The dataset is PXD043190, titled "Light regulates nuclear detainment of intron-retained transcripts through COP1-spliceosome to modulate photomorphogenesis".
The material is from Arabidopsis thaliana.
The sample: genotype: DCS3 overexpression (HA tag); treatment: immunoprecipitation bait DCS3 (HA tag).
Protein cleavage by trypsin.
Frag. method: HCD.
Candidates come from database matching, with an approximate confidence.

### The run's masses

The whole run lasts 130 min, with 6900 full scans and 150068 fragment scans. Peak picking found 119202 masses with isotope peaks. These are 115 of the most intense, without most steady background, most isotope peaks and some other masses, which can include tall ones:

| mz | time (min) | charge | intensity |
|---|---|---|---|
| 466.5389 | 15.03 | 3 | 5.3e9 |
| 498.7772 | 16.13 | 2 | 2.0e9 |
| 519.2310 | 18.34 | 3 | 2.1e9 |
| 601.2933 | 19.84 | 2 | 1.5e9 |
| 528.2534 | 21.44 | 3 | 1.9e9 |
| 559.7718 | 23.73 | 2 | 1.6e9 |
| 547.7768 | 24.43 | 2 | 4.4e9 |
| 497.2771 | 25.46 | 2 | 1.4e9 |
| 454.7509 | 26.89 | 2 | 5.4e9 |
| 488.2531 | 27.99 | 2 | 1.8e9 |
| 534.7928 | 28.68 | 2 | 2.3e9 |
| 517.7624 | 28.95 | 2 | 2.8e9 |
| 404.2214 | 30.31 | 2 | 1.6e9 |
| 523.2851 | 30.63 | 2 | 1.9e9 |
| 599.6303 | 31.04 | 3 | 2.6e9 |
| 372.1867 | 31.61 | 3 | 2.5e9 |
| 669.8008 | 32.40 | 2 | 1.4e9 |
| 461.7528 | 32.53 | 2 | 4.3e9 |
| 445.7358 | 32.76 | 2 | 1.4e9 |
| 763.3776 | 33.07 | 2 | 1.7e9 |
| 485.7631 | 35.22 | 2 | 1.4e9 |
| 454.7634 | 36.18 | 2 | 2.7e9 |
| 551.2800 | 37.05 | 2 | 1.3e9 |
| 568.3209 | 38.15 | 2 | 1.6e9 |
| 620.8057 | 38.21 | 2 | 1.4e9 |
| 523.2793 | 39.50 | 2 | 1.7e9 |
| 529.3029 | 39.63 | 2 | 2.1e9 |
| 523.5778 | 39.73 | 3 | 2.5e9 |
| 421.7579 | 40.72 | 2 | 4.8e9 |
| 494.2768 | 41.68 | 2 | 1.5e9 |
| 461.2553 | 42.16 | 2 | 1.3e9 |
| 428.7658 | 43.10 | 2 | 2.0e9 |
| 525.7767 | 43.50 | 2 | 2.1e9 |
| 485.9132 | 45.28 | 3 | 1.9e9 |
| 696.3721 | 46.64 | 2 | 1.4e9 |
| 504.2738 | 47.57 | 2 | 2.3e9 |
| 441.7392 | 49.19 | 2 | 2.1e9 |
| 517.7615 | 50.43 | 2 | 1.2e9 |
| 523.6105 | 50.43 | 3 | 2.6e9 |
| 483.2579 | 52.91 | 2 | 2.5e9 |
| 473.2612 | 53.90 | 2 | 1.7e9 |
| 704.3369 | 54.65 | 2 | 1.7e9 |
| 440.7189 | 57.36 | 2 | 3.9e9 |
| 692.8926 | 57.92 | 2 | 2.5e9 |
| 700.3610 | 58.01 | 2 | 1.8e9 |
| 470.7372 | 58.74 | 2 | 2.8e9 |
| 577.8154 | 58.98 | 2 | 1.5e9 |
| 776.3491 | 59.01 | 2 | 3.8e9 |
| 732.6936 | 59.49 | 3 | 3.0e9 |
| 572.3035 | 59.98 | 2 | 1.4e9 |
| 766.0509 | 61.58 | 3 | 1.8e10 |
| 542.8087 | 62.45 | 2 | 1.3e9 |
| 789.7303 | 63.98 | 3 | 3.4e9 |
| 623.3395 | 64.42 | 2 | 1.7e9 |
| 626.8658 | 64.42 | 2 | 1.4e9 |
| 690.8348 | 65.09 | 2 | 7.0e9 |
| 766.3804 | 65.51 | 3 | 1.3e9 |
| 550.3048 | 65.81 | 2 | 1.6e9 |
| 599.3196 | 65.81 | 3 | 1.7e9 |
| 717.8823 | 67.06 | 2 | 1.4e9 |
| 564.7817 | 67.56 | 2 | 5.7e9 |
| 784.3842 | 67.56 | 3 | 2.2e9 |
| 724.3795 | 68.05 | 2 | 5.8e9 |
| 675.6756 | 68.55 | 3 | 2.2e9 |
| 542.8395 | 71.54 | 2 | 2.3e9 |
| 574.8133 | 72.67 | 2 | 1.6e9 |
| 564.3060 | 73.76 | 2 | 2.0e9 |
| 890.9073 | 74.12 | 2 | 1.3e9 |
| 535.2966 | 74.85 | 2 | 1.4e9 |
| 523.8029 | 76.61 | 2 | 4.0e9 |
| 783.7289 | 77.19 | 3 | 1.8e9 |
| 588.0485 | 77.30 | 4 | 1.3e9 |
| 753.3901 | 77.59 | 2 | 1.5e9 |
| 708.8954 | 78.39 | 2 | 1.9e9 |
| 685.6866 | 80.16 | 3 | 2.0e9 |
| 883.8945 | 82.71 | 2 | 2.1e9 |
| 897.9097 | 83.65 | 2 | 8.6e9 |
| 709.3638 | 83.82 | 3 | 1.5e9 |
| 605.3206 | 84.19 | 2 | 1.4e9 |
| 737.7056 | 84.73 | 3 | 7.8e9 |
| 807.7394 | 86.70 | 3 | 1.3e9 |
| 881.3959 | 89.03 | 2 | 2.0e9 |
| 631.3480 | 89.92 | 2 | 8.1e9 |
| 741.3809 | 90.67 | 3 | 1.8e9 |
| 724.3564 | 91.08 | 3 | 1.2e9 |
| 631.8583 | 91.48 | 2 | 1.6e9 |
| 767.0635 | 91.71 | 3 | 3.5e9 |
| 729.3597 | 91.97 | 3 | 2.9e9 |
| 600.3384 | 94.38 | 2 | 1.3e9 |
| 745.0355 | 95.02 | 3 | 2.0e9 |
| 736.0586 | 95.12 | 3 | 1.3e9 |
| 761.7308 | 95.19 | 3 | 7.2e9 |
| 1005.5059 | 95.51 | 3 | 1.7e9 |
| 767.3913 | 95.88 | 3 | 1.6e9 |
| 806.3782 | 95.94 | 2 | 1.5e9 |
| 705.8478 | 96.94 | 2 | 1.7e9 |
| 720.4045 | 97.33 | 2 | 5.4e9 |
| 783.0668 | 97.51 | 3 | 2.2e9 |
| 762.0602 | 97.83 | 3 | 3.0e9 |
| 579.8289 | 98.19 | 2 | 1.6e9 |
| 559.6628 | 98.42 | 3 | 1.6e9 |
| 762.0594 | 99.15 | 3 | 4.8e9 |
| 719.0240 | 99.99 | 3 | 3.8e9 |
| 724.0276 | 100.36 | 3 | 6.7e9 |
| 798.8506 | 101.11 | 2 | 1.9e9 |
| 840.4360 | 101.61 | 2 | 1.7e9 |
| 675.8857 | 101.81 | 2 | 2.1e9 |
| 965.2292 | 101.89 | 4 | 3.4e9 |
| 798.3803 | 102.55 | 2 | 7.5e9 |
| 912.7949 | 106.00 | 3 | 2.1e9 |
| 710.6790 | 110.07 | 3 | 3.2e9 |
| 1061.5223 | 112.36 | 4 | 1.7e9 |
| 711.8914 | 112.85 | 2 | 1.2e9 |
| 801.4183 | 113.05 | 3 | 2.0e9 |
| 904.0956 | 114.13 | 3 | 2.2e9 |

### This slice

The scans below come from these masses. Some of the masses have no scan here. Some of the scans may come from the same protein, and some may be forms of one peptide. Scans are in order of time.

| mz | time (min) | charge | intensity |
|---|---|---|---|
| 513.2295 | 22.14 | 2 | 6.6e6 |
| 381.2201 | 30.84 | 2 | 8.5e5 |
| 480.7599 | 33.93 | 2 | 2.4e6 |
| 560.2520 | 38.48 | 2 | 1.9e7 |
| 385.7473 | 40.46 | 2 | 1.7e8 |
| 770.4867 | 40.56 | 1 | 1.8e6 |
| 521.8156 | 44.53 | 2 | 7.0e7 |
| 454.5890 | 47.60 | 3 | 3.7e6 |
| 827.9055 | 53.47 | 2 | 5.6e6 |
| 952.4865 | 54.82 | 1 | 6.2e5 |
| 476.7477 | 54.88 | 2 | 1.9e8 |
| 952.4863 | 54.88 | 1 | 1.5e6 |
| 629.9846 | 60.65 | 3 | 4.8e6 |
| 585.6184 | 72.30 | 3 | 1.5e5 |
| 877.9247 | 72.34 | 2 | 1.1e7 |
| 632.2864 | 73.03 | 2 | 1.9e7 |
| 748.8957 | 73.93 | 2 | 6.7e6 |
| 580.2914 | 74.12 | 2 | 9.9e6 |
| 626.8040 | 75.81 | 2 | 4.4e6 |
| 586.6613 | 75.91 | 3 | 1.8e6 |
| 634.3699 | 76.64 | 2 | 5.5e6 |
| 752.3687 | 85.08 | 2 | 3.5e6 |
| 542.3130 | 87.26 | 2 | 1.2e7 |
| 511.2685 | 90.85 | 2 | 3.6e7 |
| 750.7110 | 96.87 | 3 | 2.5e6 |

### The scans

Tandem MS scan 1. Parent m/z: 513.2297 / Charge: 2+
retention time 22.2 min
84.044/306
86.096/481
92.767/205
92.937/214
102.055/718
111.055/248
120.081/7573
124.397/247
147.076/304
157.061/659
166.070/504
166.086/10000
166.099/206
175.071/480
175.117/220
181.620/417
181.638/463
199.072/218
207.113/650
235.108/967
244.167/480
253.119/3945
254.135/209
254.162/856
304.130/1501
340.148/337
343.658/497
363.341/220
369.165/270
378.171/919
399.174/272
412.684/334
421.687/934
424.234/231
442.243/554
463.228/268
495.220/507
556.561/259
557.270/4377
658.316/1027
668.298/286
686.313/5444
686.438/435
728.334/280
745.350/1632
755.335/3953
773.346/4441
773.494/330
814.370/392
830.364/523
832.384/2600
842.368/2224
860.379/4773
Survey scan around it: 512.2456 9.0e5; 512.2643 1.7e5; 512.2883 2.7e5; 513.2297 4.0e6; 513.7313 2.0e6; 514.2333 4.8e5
Fragment matches:
166.086 y1
253.119 y2
340.148 y3
254.162 b2
442.243 b4
557.270 b5
686.313 b6
343.658 b6^2+
773.346 b7
860.379 b8
235.108 y2-18
424.234 b4-18
668.298 b6-18
755.335 b7-18
378.171 b7-18^2+
842.368 b8-18
421.687 b8-18^2+
658.316 a6
745.350 a7
832.384 a8
147.076 internal-SS-28
157.061 internal-SS-18
175.071 internal-SS
84.044 E-18 immonium
102.055 E immonium
120.081 F immonium
Peptide matches: {"RPSTDESSF": "99%"}
From: ACT domain-containing protein ACR11 (ACR11, Q9FZ47)

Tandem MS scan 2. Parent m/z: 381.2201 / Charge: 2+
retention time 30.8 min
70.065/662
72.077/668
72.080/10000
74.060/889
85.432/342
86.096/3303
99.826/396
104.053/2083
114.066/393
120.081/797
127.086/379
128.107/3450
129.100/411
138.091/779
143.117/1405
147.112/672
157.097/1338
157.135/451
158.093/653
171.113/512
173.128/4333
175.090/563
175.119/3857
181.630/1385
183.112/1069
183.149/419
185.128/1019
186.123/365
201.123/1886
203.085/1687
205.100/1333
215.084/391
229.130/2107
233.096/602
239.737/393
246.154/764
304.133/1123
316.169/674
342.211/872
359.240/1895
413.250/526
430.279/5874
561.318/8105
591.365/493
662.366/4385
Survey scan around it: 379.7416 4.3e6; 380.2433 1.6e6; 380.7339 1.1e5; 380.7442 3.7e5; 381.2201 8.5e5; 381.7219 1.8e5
Fragment matches:
175.119 y1
246.154 y2
359.240 y3
430.279 y4
561.318 y5
662.366 y6
201.123 b2
158.093 y1-17
229.130 y2-17
342.211 y3-17
413.250 y4-17
183.112 b2-18
173.128 a2
157.135 internal-AI-28
175.090 internal-MA-28
185.128 internal-AI
203.085 internal-MA
205.100 internal-TM-28
215.084 internal-TM-18
233.096 internal-TM
304.133 internal-TMA
316.169 internal-MAI
72.080 V immonium
74.060 T immonium
86.096 L/I immonium
104.053 M immonium
Peptide matches: {"VTMAIAR": "99%"}
From: Uridylate kinase PUMPKIN, chloroplastic (PUMPKIN, Q9LSA9)

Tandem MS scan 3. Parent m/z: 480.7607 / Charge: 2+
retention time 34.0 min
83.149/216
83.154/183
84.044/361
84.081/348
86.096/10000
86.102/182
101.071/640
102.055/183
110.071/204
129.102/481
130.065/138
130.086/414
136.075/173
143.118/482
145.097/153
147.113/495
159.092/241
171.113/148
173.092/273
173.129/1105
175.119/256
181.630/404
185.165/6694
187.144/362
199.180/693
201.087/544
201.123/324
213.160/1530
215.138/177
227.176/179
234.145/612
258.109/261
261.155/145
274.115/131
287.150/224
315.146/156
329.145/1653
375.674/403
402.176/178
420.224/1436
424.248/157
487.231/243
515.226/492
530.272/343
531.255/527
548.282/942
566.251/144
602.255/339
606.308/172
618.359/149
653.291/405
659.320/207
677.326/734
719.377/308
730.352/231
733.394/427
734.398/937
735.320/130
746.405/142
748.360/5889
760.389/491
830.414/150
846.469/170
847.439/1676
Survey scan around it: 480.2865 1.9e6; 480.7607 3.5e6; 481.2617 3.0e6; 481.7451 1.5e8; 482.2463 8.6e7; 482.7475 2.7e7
Fragment matches:
147.113 y1
234.145 y2
420.224 y3
548.282 y4
677.326 y5
748.360 y6
847.439 y7
213.160 b2
129.102 y1-18
130.086 y1-17
530.272 y4-18
531.255 y4-17
659.320 y5-18
730.352 y6-18
185.165 a2
143.118 internal-VA-28
171.113 internal-VA
173.092 internal-AE-28
201.087 internal-AE
258.109 internal-EQ
287.150 internal-QW-28
315.146 internal-QW
329.145 internal-AEQ
402.176 internal-QWS
515.226 internal-AEQW
84.044 E-18 immonium
84.081 K-17 immonium
86.096 L/I immonium
101.071 Q immonium
102.055 E immonium
159.092 W immonium
Peptide matches: {"IVAEQWSK": "99%"}
From: Signal recognition particle receptor subunit beta (MSF3.15, A0A1P8AY88)

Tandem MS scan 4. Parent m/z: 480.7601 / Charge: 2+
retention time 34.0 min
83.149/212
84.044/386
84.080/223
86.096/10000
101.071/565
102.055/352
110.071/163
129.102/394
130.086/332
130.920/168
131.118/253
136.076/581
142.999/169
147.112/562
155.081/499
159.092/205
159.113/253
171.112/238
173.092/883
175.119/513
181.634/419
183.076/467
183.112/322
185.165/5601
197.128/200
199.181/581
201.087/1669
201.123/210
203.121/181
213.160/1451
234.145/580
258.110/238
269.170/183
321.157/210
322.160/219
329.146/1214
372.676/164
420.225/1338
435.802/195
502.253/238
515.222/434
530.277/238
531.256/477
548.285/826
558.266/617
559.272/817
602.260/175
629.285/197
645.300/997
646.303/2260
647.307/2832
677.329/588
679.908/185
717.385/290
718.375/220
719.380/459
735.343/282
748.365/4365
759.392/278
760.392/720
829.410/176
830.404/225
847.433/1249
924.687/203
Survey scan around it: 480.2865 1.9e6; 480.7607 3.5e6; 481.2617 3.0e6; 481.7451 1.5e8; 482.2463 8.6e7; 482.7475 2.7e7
The same precursor as scan 3 and at about the same time. Recurring here: scan 3's b2, y1, y2, y3, y4, y5, y6 and y7.
Fragment matches:
147.112 y1
234.145 y2
420.225 y3
548.285 y4
677.329 y5
748.365 y6
847.433 y7
213.160 b2
129.102 y1-18
130.086 y1-17
530.277 y4-18
531.256 y4-17
830.404 y7-17
185.165 a2
171.112 internal-VA
173.092 internal-AE-28
183.076 internal-AE-18
201.087 internal-AE
258.110 internal-EQ
329.146 internal-AEQ
515.222 internal-AEQW
84.044 E-18 immonium
84.080 K-17 immonium
86.096 L/I immonium
101.071 Q immonium
102.055 E immonium
159.092 W immonium
Peptide matches: {"IVAEQWSK": "99%"}
From: Signal recognition particle receptor subunit beta (MSF3.15, A0A1P8AY88)

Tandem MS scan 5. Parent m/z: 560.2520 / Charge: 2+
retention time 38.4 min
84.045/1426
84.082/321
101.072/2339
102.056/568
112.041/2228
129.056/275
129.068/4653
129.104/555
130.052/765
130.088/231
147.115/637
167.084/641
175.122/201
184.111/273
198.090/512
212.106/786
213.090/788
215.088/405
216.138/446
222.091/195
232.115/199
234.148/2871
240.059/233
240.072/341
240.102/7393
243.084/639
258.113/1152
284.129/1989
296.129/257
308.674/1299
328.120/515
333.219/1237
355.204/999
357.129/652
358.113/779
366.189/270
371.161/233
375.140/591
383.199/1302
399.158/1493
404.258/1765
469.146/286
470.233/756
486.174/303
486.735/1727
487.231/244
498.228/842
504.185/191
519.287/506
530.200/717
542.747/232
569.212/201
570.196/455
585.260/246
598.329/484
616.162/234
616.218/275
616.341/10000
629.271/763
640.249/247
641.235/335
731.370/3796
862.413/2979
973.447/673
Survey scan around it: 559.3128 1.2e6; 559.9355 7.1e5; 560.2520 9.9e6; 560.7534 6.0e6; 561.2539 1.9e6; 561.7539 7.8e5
Fragment matches:
147.115 y1
234.148 y2
333.219 y3
404.258 y4
519.287 y5
616.341 y6
308.674 y6^2+
731.370 y7
366.189 y7^2+
862.413 y8
130.052 b1
258.113 b2
504.185 b4
129.104 y1-18
130.088 y1-17
216.138 y2-18
598.329 y6-18
973.447 y9-17
486.735 y9-18^2+
487.231 y9-17^2+
240.102 b2-18
486.174 b4-18
102.056 a1
213.090 internal-DP
284.129 internal-PDA
328.120 internal-DPD
375.140 internal-QMD
383.199 internal-PDAV
399.158 internal-DPDA
470.233 internal-PDAVS
84.045 Q-17 immonium
84.082 K-17 immonium
101.072 Q immonium
Peptide matches: {"(+42.01)-SQMDPDAVSK": "99%"}
From: Nuclear transport factor 2B (NTF2B, Q9C7F5)

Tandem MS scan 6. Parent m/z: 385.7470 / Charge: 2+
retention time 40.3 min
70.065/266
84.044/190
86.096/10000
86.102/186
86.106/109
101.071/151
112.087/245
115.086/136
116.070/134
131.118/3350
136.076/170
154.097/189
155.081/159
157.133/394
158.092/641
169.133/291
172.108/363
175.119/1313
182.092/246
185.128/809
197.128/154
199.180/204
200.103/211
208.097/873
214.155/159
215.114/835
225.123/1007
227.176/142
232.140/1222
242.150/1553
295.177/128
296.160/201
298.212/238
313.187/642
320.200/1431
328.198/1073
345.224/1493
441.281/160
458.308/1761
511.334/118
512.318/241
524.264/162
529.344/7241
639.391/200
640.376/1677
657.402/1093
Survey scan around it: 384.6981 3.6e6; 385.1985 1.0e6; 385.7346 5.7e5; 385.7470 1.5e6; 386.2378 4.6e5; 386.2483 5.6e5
Fragment matches:
175.119 y1
232.140 y2
345.224 y3
458.308 y4
529.344 y5
657.402 y6
242.150 b2
313.187 b3
158.092 y1-17
215.114 y2-17
328.198 y3-17
441.281 y4-17
512.318 y5-17
640.376 y6-17
225.123 b2-17
295.177 b3-18
296.160 b3-17
214.155 a2
157.133 internal-AI-28
172.108 internal-QA-28
185.128 internal-AI
199.180 internal-IL-28
200.103 internal-QA
227.176 internal-IL
298.212 internal-AIL
84.044 Q-17 immonium
86.096 L/I immonium
101.071 Q immonium
112.087 R-17 immonium
Peptide matches: {"LQAILGR": "99%"}
From: Exocyst subunit Exo70 family protein (At4g31540, A0A654FUL8)

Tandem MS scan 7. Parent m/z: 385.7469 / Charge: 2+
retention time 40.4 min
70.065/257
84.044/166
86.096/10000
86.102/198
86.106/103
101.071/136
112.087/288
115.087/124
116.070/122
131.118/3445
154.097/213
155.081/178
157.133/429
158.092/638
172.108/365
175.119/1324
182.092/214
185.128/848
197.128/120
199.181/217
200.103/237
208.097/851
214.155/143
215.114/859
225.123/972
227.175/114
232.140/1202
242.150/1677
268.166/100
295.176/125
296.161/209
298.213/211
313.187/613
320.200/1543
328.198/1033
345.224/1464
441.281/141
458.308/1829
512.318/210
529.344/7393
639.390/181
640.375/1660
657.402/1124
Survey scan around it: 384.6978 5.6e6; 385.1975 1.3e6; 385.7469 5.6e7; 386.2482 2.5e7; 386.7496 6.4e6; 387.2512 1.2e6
The same precursor as scan 6 and at about the same time. The peaks in common include scan 6's b2, b3, y1, y2, y3, y4, y5 and y6.
Fragment matches:
175.119 y1
232.140 y2
345.224 y3
458.308 y4
529.344 y5
657.402 y6
242.150 b2
313.187 b3
158.092 y1-17
215.114 y2-17
328.198 y3-17
441.281 y4-17
512.318 y5-17
640.375 y6-17
225.123 b2-17
295.176 b3-18
296.161 b3-17
214.155 a2
157.133 internal-AI-28
172.108 internal-QA-28
185.128 internal-AI
199.181 internal-IL-28
200.103 internal-QA
227.175 internal-IL
298.213 internal-AIL
84.044 Q-17 immonium
86.096 L/I immonium
101.071 Q immonium
112.087 R-17 immonium
Peptide matches: {"LQAILGR": "99%"}
From: Exocyst subunit Exo70 family protein (At4g31540, A0A654FUL8)

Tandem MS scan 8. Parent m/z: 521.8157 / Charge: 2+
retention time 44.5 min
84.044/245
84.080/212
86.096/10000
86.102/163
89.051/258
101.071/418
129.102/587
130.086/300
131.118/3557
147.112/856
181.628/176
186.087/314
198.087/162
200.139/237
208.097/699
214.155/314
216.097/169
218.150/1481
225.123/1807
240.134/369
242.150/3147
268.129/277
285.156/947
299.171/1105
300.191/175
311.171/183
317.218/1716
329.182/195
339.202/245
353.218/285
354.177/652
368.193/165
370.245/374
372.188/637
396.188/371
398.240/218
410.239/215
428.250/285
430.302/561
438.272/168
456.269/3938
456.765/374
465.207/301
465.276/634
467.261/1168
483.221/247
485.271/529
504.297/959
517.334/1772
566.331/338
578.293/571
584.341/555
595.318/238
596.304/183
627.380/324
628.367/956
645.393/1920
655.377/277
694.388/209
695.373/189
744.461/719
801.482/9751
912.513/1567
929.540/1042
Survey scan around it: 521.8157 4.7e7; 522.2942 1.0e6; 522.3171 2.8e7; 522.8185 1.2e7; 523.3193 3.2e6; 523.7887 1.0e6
Fragment matches:
147.112 y1
218.150 y2
317.218 y3
430.302 y4
517.334 y5
645.393 y6
744.461 y7
801.482 y8
929.540 y9
465.276 y9^2+
242.150 b2
299.171 b3
398.240 b4
129.102 y1-18
130.086 y1-17
200.139 y2-18
300.191 y3-17
627.380 y6-18
628.367 y6-17
912.513 y9-17
456.269 y9-18^2+
456.765 y9-17^2+
225.123 b2-17
595.318 b6-18
596.304 b6-17
214.155 a2
370.245 a4
186.087 internal-QG
198.087 internal-QS-18
216.097 internal-QS
285.156 internal-QGV
311.171 internal-QSI-18
329.182 internal-QSI
372.188 internal-GVQS
428.250 internal-VQSI
84.044 Q-17 immonium
84.080 K-17 immonium
86.096 L/I immonium
101.071 Q immonium
Peptide matches: {"IQGVQSIVAK": "99%"}
From: Nuclear transport factor 2B (NTF2B, Q9C7F5)

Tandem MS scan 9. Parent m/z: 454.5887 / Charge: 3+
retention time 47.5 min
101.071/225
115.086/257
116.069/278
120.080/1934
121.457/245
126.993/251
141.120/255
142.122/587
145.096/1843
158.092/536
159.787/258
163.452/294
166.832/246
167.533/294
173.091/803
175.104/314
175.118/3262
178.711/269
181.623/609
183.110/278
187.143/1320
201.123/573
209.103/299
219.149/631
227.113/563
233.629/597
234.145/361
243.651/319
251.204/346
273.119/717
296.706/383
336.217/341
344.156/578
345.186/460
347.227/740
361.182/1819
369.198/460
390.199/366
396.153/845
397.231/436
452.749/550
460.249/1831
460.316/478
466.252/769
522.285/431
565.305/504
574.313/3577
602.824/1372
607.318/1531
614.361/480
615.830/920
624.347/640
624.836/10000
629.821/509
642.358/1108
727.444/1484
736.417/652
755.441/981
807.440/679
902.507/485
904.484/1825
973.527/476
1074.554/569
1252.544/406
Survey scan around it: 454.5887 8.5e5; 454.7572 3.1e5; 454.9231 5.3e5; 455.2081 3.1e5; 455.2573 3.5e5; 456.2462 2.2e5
Fragment matches:
175.118 y1
361.182 y3
460.249 y4
607.318 y5
807.440 y7
904.484 y8
452.749 y8^2+
574.313 y10^2+
624.836 y11^2+
642.358 b6
755.441 b7
902.507 b8
158.092 y1-17
273.119 y2-17
344.156 y3-17
522.285 y9-17^2+
565.305 y10-18^2+
615.830 y11-18^2+
624.347 b6-18
187.143 a2
614.361 a6
727.444 a7
201.123 internal-SI
345.186 internal-TSR
120.080 F immonium
Peptide matches: {"ITSRPSIFVADR": "99%"}
From: Cytochrome P450 (At1g64950, A0A5S9WSE9)

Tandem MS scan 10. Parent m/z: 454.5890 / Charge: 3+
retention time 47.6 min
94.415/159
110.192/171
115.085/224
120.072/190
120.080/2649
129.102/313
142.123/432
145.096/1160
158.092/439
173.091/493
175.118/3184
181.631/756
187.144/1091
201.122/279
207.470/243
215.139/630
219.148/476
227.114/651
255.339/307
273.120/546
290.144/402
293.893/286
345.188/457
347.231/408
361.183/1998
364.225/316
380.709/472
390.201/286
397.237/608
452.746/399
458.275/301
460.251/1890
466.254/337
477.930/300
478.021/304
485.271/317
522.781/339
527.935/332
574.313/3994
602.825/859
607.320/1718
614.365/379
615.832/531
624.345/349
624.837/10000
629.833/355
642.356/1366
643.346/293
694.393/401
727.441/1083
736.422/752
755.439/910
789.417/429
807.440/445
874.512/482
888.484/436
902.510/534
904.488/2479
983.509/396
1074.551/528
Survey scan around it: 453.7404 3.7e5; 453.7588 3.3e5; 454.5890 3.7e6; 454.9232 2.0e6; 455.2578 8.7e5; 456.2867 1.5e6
The same precursor as scan 9 and at about the same time. Recurring here: scan 9's y3, y4, y5, y7, y8, y8^2+, y10^2+ and y11^2+.
Fragment matches:
175.118 y1
290.144 y2
361.183 y3
460.251 y4
607.320 y5
807.440 y7
904.488 y8
452.746 y8^2+
574.313 y10^2+
624.837 y11^2+
215.139 b2
458.275 b4
642.356 b6
755.439 b7
902.510 b8
158.092 y1-17
273.120 y2-17
789.417 y7-18
615.832 y11-18^2+
624.345 b6-18
187.144 a2
614.365 a6
727.441 a7
874.512 a8
201.122 internal-SI
345.188 internal-TSR
120.080 F immonium
Peptide matches: {"ITSRPSIFVADR": "99%"}
From: Cytochrome P450 (At1g64950, A0A5S9WSE9)

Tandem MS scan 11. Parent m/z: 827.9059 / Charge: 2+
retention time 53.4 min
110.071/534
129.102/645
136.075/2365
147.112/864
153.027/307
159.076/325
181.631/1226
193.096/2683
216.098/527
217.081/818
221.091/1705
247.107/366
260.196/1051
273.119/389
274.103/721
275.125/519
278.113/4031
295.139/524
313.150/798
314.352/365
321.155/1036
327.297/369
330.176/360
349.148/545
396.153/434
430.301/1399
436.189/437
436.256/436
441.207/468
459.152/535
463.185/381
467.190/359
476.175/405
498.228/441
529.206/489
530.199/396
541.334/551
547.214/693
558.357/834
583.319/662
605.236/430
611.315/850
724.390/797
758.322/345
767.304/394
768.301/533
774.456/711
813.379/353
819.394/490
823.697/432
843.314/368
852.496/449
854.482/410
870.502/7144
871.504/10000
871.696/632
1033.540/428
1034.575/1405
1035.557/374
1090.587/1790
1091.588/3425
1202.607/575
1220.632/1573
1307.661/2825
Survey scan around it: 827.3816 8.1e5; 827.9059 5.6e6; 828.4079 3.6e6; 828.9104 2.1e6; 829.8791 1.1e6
Fragment matches:
147.112 y1
260.196 y2
430.301 y4
558.357 y5
870.502 y8
1090.587 y10
221.091 b2
278.113 b3
349.148 b4
129.102 y1-18
541.334 y5-17
852.496 y8-18
1202.607 y11-17
547.214 b6-18
767.304 b8-18
193.096 a2
321.155 a4
819.394 precursor-17^2+
159.076 internal-AS
216.098 internal-SQ
217.081 internal-SE
274.103 internal-SEG
295.139 internal-PSQ-18
313.150 internal-PSQ
441.207 internal-PSQQ
498.228 internal-PSQQG
611.315 internal-PSQQGI
136.075 Y immonium
Peptide matches: {"GYGASEGYPSQQGIIK": "99%"}
From: Alpha/beta hydrolase domain-containing protein WAV2 (WAV2, Q8RXP6)

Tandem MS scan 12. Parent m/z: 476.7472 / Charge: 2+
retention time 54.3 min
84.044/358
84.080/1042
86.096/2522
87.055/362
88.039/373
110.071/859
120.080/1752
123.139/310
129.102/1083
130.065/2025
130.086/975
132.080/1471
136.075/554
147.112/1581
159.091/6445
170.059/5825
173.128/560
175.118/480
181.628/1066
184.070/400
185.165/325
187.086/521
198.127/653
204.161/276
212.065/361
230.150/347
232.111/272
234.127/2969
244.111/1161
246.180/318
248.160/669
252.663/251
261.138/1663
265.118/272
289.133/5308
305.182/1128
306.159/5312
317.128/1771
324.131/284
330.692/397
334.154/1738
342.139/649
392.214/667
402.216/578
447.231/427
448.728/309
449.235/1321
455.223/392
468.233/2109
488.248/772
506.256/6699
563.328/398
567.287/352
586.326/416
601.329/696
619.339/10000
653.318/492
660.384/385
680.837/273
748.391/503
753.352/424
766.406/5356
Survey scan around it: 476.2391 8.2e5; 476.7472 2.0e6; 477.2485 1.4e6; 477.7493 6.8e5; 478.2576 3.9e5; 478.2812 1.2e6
Fragment matches:
147.112 y1
248.160 y2
305.182 y3
392.214 y4
449.235 y5
506.256 y6
619.339 y7
766.406 y8
334.154 b2
129.102 y1-18
130.086 y1-17
230.150 y2-18
488.248 y6-18
601.329 y7-18
748.391 y8-18
306.159 a2
468.233 precursor-17^2+
84.080 K-17 immonium
86.096 L/I immonium
120.080 F immonium
159.091 W immonium
Peptide matches: {"WFIGGSGTK": "99%"}
From: Alpha/beta hydrolase domain-containing protein WAV2 (WAV2, Q8RXP6)

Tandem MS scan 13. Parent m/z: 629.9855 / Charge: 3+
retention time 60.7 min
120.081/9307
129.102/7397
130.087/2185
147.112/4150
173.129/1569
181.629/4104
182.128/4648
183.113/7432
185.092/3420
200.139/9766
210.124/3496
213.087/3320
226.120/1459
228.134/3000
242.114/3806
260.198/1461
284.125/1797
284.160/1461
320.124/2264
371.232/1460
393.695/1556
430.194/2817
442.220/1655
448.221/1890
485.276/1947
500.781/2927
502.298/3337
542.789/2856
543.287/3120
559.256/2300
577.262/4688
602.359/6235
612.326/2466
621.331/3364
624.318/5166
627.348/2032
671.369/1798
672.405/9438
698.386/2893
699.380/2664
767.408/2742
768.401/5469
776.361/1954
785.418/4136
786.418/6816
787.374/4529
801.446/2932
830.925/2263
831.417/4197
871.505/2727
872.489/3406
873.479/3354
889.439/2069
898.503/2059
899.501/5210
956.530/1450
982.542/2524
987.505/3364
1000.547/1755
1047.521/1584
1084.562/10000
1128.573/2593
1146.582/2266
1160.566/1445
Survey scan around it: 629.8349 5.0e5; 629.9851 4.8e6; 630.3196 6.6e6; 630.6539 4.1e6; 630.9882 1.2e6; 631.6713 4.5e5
Fragment matches:
147.112 y1
260.198 y2
502.298 y4
672.405 y6
801.446 y7
872.489 y8
987.505 y9
1084.562 y10
542.789 y10^2+
830.925 y15^2+
228.134 b2
129.102 y1-18
130.087 y1-17
371.232 y3-17
485.276 y4-17
210.124 b2-18
787.374 b7-17
393.695 b7-18^2+
442.220 b8-18^2+
200.139 a2
624.318 precursor-17^3+
284.125 internal-PDA
320.124 internal-FGD
430.194 internal-GDKE
448.221 internal-FGDK
120.081 F immonium
543.287 y10^2+ 13C
Peptide matches: {"QVFGDKEPDAEGLNQLK": "99%"}
From: Cytochrome P450 72A15 (CYP72A15, Q9LUC5) (or a close relative)

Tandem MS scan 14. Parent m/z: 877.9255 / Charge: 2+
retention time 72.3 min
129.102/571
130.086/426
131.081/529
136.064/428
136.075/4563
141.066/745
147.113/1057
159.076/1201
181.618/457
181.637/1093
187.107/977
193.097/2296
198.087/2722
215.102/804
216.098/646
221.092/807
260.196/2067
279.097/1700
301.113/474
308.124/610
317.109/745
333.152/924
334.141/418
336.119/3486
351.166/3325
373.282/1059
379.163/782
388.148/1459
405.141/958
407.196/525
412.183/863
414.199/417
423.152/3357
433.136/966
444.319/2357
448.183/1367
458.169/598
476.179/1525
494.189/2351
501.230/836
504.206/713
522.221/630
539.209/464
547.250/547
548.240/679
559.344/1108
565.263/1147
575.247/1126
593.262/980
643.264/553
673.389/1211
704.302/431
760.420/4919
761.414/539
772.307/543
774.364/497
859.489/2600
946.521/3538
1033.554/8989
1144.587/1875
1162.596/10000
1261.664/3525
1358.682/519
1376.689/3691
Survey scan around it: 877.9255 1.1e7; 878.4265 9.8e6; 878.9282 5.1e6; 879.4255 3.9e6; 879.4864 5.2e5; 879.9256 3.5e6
Fragment matches:
147.113 y1
260.196 y2
373.282 y3
444.319 y4
559.344 y5
673.389 y6
760.420 y7
859.489 y8
946.521 y9
1033.554 y10
1162.596 y11
1261.664 y12
1376.689 y13
159.076 b2
216.098 b3
379.163 b4
494.189 b5
593.262 b6
129.102 y1-18
130.086 y1-17
1144.587 y11-18
1358.682 y13-18
141.066 b2-18
198.087 b3-18
476.179 b5-18
575.247 b6-18
131.081 a2
351.166 a4
565.263 a6
187.107 internal-SV
193.097 internal-GY-28
215.102 internal-DV
221.092 internal-GY
279.097 internal-YD
301.113 internal-NDA
308.124 internal-SGY
317.109 internal-SND
336.119 internal-GYD
388.148 internal-SNDA
414.199 internal-NDAI
423.152 internal-SGYD
136.075 Y immonium
Peptide matches: {"ASGYDVESSVSNDAILK": "99%"}
From: Thiosulfate/3-mercaptopyruvate sulfurtransferase 2 (STR2, Q24JL3)

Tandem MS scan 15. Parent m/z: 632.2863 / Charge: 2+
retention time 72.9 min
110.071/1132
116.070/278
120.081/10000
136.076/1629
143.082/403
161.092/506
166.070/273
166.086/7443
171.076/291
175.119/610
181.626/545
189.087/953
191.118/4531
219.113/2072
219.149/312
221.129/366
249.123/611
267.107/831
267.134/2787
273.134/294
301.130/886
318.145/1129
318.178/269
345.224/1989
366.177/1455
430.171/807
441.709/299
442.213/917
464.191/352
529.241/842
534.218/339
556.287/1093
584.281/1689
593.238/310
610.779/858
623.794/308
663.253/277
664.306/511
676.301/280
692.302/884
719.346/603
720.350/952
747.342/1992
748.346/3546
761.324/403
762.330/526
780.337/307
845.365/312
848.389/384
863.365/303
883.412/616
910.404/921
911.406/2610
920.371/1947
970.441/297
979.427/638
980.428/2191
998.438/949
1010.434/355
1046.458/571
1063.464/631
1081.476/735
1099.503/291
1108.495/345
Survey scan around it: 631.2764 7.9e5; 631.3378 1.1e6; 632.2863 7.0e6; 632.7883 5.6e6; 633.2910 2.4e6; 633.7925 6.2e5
Fragment matches:
166.086 y1
267.134 y2
219.113 b2
318.178 b3
584.281 b5
747.342 b6
910.404 b7
249.123 y2-18
979.427 b8-18
191.118 a2
556.287 a5
719.346 a6
161.092 internal-ST-28
171.076 internal-ST-18
189.087 internal-ST
267.107 internal-EH
273.134 internal-HY-28
301.130 internal-HY
366.177 internal-VEH
430.171 internal-EHY
464.191 internal-HYY
529.241 internal-VEHY
593.238 internal-EHYY
110.071 H immonium
120.081 F immonium
136.076 Y immonium
Peptide matches: {"AFVEHYYSTF": "99%"}
From: Nuclear transport factor 2B (NTF2B, Q9C7F5) (or a close relative)

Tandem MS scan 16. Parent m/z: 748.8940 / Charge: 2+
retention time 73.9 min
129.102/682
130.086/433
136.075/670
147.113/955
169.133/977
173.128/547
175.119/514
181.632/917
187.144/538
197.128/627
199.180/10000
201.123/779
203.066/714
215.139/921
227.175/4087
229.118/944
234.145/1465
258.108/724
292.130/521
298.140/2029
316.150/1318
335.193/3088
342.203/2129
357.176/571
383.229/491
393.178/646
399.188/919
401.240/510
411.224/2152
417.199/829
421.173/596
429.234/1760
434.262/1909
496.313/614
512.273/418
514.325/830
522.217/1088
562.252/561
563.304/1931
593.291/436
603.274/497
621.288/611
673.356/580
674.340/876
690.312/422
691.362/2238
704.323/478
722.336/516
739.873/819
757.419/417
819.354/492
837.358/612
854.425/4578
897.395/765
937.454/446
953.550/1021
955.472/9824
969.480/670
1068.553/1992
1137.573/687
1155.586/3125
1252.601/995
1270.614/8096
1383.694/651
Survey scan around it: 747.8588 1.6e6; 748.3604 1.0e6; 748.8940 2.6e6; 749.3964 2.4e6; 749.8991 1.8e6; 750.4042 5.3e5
Fragment matches:
147.113 y1
234.145 y2
335.193 y3
434.262 y4
563.304 y5
691.362 y6
854.425 y7
955.472 y8
1068.553 y9
1155.586 y10
1270.614 y11
1383.694 y12
227.175 b2
342.203 b3
429.234 b4
129.102 y1-18
130.086 y1-17
673.356 y6-18
674.340 y6-17
937.454 y8-18
1137.573 y10-18
1252.601 y11-18
411.224 b4-18
199.180 a2
401.240 a4
173.128 internal-SL-28
187.144 internal-LT-28
197.128 internal-LT-18
201.123 internal-SL
203.066 internal-DS
215.139 internal-LT
229.118 internal-LD
258.108 internal-QE
292.130 internal-YQ
298.140 internal-LDS-18
316.150 internal-LDS
357.176 internal-QEV
393.178 internal-TYQ
417.199 internal-DSLT
421.173 internal-YQE
522.217 internal-TYQE
136.075 Y immonium
Peptide matches: {"LLDSLTYQEVTSK": "99%"}
From: Uridylate kinase PUMPKIN, chloroplastic (PUMPKIN, Q9LSA9)

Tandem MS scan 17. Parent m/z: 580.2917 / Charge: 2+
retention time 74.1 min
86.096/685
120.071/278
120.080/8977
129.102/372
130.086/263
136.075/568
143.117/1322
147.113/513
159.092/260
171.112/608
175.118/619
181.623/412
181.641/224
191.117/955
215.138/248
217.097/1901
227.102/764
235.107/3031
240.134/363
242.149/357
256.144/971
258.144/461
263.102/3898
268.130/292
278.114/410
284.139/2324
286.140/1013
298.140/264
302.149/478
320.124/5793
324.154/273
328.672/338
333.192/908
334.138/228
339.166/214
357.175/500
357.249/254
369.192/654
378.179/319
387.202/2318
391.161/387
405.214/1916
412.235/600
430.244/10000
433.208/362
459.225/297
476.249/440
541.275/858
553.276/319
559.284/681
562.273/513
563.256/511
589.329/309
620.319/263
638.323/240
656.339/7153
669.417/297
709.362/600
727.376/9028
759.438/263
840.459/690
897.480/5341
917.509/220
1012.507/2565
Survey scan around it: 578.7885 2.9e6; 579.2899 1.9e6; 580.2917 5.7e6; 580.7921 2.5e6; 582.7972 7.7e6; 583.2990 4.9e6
Fragment matches:
147.113 y1
333.192 y2
430.244 y3
559.284 y4
656.339 y5
328.672 y5^2+
727.376 y6
840.459 y7
897.480 y8
1012.507 y9
263.102 b2
320.124 b3
433.208 b4
129.102 y1-18
130.086 y1-17
412.235 y3-18
541.275 y4-18
638.323 y5-18
709.362 y6-18
235.107 a2
405.214 a4
143.117 internal-GI-28
171.112 internal-GI
227.102 internal-PE
242.149 internal-GIA
256.144 internal-PW-28
284.139 internal-PW
286.140 internal-DGI
298.140 internal-APE
324.154 internal-PEP
357.175 internal-DGIA
86.096 L/I immonium
120.080 F immonium
159.092 W immonium
Peptide matches: {"FDGIAPEPWK": "99%"}
From: Thiosulfate/3-mercaptopyruvate sulfurtransferase 2 (STR2, Q24JL3)

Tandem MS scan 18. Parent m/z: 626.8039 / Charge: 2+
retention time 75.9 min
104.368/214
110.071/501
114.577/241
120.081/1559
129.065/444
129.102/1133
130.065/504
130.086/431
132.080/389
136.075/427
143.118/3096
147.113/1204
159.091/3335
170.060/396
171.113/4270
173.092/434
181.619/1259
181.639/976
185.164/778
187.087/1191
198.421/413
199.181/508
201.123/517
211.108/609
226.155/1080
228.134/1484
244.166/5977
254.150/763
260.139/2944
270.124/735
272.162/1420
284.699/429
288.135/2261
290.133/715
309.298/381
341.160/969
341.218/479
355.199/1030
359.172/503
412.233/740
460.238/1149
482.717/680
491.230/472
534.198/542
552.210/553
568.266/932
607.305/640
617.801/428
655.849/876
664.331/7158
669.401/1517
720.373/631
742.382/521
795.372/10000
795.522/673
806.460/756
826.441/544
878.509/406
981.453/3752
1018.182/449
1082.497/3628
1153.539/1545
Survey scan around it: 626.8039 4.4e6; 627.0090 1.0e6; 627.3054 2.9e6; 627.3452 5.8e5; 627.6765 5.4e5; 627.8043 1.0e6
Fragment matches:
147.113 y1
244.166 y2
460.238 y4
607.305 y5
664.331 y6
795.372 y7
981.453 y8
491.230 y8^2+
1082.497 y9
1153.539 y10
171.113 b2
272.162 b3
129.102 y1-18
130.086 y1-17
226.155 y2-18
355.199 y3-18
482.717 y8-17^2+
568.266 y10-18^2+
254.150 b3-18
143.118 a2
617.801 precursor-18^2+
173.092 internal-AT
260.139 internal-TW-28
270.124 internal-TW-18
288.135 internal-TW
341.160 internal-ATW-18
359.172 internal-ATW
120.081 F immonium
159.091 W immonium
Peptide matches: {"VATWMGFSEPK": "99%"}
From: FAD/NAD(P)-binding oxidoreductase family protein (CTF2A, Q9ZQN9)

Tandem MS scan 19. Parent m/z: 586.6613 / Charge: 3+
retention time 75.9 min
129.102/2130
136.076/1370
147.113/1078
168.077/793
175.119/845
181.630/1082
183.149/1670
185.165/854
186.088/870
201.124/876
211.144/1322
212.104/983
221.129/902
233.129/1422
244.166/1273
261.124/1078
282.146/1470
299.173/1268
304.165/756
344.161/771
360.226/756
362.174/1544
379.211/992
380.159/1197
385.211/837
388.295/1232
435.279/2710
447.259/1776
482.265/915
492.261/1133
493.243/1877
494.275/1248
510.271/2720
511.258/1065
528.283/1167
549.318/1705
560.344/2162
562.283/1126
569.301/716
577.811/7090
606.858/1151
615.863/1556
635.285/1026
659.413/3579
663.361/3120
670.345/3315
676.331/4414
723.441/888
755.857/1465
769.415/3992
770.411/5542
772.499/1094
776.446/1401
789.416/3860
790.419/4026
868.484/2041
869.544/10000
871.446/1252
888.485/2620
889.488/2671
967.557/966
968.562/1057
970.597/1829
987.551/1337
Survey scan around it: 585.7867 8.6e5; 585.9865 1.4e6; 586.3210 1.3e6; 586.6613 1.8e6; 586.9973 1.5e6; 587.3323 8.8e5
Fragment matches:
147.113 y1
388.295 y3
560.344 y5
659.413 y6
772.499 y7
869.544 y8
435.279 y8^2+
970.597 y9
615.863 y11^2+
186.088 b2
299.173 b3
528.283 b6
129.102 y1-18
606.858 y11-18^2+
168.077 b2-18
282.146 b3-17
510.271 b6-18
511.258 b6-17
871.446 b9-18
344.161 internal-TPY-18
362.174 internal-TPY
385.211 internal-LVGD
482.265 internal-PLVGD
136.076 Y immonium
Peptide matches: {"QGLAGTPYTPLVGDLKK": "99%"}
From: Cytochrome P450 72A15 (CYP72A15, Q9LUC5) (or a close relative)
Likely interfering peptide: KDSPLEVVVLNDSGGVK, 3+, precursor 585.99. Ions: y4 360.226, y5 447.259, y6 562.283, b6 670.345, y7 676.331, b7 769.415, y8 789.416, b8 868.484, y9 888.485, b9 967.557, y10 987.551

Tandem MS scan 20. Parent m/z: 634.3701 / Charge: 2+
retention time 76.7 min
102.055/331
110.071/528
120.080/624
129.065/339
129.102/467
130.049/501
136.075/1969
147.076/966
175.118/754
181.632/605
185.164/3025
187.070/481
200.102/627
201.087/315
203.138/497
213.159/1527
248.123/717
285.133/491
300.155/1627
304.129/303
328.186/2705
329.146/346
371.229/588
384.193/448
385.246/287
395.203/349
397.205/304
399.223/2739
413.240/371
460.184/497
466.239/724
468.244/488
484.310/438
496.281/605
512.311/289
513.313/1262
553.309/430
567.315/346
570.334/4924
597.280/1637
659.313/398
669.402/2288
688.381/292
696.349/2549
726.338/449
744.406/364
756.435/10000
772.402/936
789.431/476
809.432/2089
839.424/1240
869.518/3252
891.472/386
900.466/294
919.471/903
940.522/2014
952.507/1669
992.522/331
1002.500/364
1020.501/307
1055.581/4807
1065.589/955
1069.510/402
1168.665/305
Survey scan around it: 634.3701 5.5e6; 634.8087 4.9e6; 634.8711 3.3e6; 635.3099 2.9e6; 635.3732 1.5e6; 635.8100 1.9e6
Fragment matches:
175.118 y1
513.313 y4
570.334 y5
669.402 y6
756.435 y7
869.518 y8
1055.581 y10
1168.665 y11
213.159 b2
328.186 b3
399.223 b4
512.311 b5
553.309 y5-17
185.164 a2
371.229 a4
484.310 a5
187.070 internal-DA
300.155 internal-LDA
413.240 internal-LDAI
Peptide matches: {"VLDAISVGPQLR": "99%"}
From: FAD/NAD(P)-binding oxidoreductase family protein (CTF2A, Q9ZQN9)
Likely interfering peptide: AGAEMLVMAYGR, 2+, precursor 634.81. Ions: b2 129.065, b3 200.102, b4 329.146, y3 395.203, b5 460.184, y4 466.239, y5 597.280, y6 696.349, y7 809.432, y9 1069.510

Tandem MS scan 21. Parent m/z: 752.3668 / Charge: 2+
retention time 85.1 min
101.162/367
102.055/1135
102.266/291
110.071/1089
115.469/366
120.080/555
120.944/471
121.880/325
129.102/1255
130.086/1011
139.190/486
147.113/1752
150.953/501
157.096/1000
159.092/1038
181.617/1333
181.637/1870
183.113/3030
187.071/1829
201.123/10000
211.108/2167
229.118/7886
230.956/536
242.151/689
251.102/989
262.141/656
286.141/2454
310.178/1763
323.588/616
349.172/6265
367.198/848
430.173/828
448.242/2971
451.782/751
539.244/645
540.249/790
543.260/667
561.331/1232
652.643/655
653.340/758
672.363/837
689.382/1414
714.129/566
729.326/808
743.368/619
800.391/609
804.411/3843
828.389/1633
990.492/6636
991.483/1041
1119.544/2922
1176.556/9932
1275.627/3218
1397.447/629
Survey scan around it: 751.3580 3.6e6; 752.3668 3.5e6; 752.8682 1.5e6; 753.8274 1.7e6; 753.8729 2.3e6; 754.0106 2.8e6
Fragment matches:
147.113 y1
262.141 y2
349.172 y3
448.242 y4
561.331 y5
689.382 y6
804.411 y7
990.492 y8
1119.544 y9
1176.556 y10
1275.627 y11
229.118 b2
129.102 y1-18
130.086 y1-17
672.363 y6-17
211.108 b2-18
310.178 b3-18
367.198 b4-18
102.055 a1
201.123 a2
743.368 precursor-18^2+
157.096 internal-VG
187.071 internal-GE
242.151 internal-QL
286.141 internal-VGE
430.173 internal-WDQ
543.260 internal-WDQL
159.092 W immonium
Peptide matches: {"EVVGEWDQLVSDK": "99%"}
From: Cytochrome P450 72A15 (CYP72A15, Q9LUC5)

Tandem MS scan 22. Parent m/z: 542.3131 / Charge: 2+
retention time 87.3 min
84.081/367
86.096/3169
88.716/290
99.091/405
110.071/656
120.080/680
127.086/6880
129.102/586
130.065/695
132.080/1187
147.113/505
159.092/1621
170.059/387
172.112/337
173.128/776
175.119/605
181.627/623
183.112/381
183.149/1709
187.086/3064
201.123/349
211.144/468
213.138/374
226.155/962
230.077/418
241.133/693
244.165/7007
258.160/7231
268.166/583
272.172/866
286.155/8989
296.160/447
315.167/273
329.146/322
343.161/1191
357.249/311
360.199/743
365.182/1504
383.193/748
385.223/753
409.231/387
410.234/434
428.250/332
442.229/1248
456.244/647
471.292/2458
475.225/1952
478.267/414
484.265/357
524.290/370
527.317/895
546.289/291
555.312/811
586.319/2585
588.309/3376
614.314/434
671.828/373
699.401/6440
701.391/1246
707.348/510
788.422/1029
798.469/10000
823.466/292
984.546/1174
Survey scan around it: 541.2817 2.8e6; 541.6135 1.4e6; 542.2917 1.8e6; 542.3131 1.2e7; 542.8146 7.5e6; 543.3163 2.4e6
Fragment matches:
147.113 y1
244.165 y2
357.249 y3
471.292 y5
586.319 y6
699.401 y7
798.469 y8
984.546 y9
286.155 b2
385.223 b3
129.102 y1-18
226.155 y2-18
484.265 y9-17^2+
258.160 a2
183.149 internal-LP-28
211.144 internal-LP
230.077 internal-DGG
268.166 internal-GLP
343.161 internal-LDGG
84.081 K-17 immonium
86.096 L/I immonium
159.092 W immonium
Peptide matches: {"VWVLDGGLPK": "99%"}
From: Thiosulfate/3-mercaptopyruvate sulfurtransferase 2 (STR2, Q24JL3)

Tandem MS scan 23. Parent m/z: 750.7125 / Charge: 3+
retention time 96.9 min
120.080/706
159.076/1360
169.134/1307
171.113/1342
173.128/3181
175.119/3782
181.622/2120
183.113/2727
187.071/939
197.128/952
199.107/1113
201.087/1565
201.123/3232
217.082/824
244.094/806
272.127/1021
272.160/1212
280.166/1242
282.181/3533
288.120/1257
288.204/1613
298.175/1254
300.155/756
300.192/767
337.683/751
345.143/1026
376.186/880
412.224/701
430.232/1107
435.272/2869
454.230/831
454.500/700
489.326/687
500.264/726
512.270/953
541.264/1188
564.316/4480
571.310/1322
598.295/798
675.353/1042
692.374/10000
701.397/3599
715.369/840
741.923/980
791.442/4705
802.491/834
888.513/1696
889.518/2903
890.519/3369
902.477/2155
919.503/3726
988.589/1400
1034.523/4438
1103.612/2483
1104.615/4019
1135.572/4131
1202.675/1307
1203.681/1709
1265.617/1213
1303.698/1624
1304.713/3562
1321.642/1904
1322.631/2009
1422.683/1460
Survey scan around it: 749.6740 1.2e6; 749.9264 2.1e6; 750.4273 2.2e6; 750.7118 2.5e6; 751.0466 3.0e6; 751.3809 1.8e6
Fragment matches:
175.119 y1
288.204 y2
435.272 y3
564.316 y4
692.374 y5
791.442 y6
919.503 y7
1034.523 y8
1135.572 y9
1321.642 y11
1422.683 y12
201.123 b2
300.192 b3
571.310 b6
715.369 b8
675.353 y5-17
337.683 y5-18^2+
902.477 y7-17
183.113 b2-18
282.181 b3-18
173.128 a2
159.076 internal-AS
171.113 internal-VA
187.071 internal-GE
201.087 internal-AE
217.082 internal-TD
244.094 internal-DQ
272.127 internal-AEA
272.160 internal-TVA
288.120 internal-EAS
300.155 internal-VAE
345.143 internal-TDQ
120.080 F immonium
Peptide matches: {"VTVAEASGLTGETDQVQEFIR": "99%"}
From: Signal recognition particle receptor subunit beta (MSF3.15, A0A1P8AY88)

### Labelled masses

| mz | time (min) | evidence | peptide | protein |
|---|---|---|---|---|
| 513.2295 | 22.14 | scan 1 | RPSTDESSF | ACR11 |
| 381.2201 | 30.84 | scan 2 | VTMAIAR | PUMPKIN |
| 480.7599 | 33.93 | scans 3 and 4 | IVAEQWSK | MSF3.15 |
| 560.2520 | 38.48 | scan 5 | (+42.01)-SQMDPDAVSK | NTF2B |
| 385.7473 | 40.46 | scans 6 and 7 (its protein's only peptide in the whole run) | LQAILGR | Exocyst subunit Exo70 family protein (A0A654FUL8) (rests on one peptide) |
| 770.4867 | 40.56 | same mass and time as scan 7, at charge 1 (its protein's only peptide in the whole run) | LQAILGR | Exocyst subunit Exo70 family protein (A0A654FUL8) (rests on one peptide) |
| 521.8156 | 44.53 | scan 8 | IQGVQSIVAK | NTF2B |
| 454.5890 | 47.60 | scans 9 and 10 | ITSRPSIFVADR | Cytochrome P450 (A0A5S9WSE9) |
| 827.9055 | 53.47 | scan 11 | GYGASEGYPSQQGIIK | WAV2 |
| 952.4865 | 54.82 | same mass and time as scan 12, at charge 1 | WFIGGSGTK | WAV2 |
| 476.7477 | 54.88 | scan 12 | WFIGGSGTK | WAV2 |
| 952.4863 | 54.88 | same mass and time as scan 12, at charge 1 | WFIGGSGTK | WAV2 |
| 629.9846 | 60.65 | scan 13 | QVFGDKEPDAEGLNQLK | CYP72A15 (or a close relative) |
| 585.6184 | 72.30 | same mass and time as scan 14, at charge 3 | ASGYDVESSVSNDAILK | STR2 |
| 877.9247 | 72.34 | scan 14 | ASGYDVESSVSNDAILK | STR2 |
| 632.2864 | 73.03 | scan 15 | AFVEHYYSTF | NTF2B (or a close relative) |
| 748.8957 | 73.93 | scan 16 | LLDSLTYQEVTSK | PUMPKIN |
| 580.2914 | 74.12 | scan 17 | FDGIAPEPWK | STR2 |
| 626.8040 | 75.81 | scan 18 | VATWMGFSEPK | CTF2A |
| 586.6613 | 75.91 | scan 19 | QGLAGTPYTPLVGDLKK | CYP72A15 (or a close relative) |
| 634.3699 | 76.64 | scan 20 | VLDAISVGPQLR | CTF2A |
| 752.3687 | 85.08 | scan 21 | EVVGEWDQLVSDK | CYP72A15 |
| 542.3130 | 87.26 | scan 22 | VWVLDGGLPK | STR2 |
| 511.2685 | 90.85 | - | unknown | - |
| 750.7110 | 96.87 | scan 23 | VTVAEASGLTGETDQVQEFIR | MSF3.15 |

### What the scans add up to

- Scans 2 and 16: 2 peptides of Uridylate kinase PUMPKIN, chloroplastic (PUMPKIN, Q9LSA9). These scans cover residues 120-126 and 271-283 of its 339 residues.
- Scans 3, 4 and 23: 2 peptides of Signal recognition particle receptor subunit beta (MSF3.15, A0A1P8AY88). These scans cover residues 19-26 and 245-265 of its 270 residues.
- Scans 5, 8 and 15: 3 peptides of Nuclear transport factor 2B (NTF2B, Q9C7F5). These scans cover residues 2-21 and 45-54 of its 126 residues. 1 of the peptides could also come from a close relative.
- Scans 11 and 12: 2 peptides of Alpha/beta hydrolase domain-containing protein WAV2 (WAV2, Q8RXP6). These scans cover residues 118-133 and 201-209 of its 308 residues.
- Scans 13, 19 and 21: 3 peptides of Cytochrome P450 72A15 (CYP72A15, Q9LUC5). These scans cover residues 42-58, 177-189 and 354-370 of its 512 residues. 2 of the peptides could also come from a close relative.
- Scans 14, 17 and 22: 3 peptides of Thiosulfate/3-mercaptopyruvate sulfurtransferase 2 (STR2, Q24JL3). These scans cover residues 154-163, 166-182 and 239-248 of its 342 residues.
- Scans 18 and 20: 2 peptides of FAD/NAD(P)-binding oxidoreductase family protein (CTF2A, Q9ZQN9). These scans cover residues 95-106 and 202-212 of its 439 residues.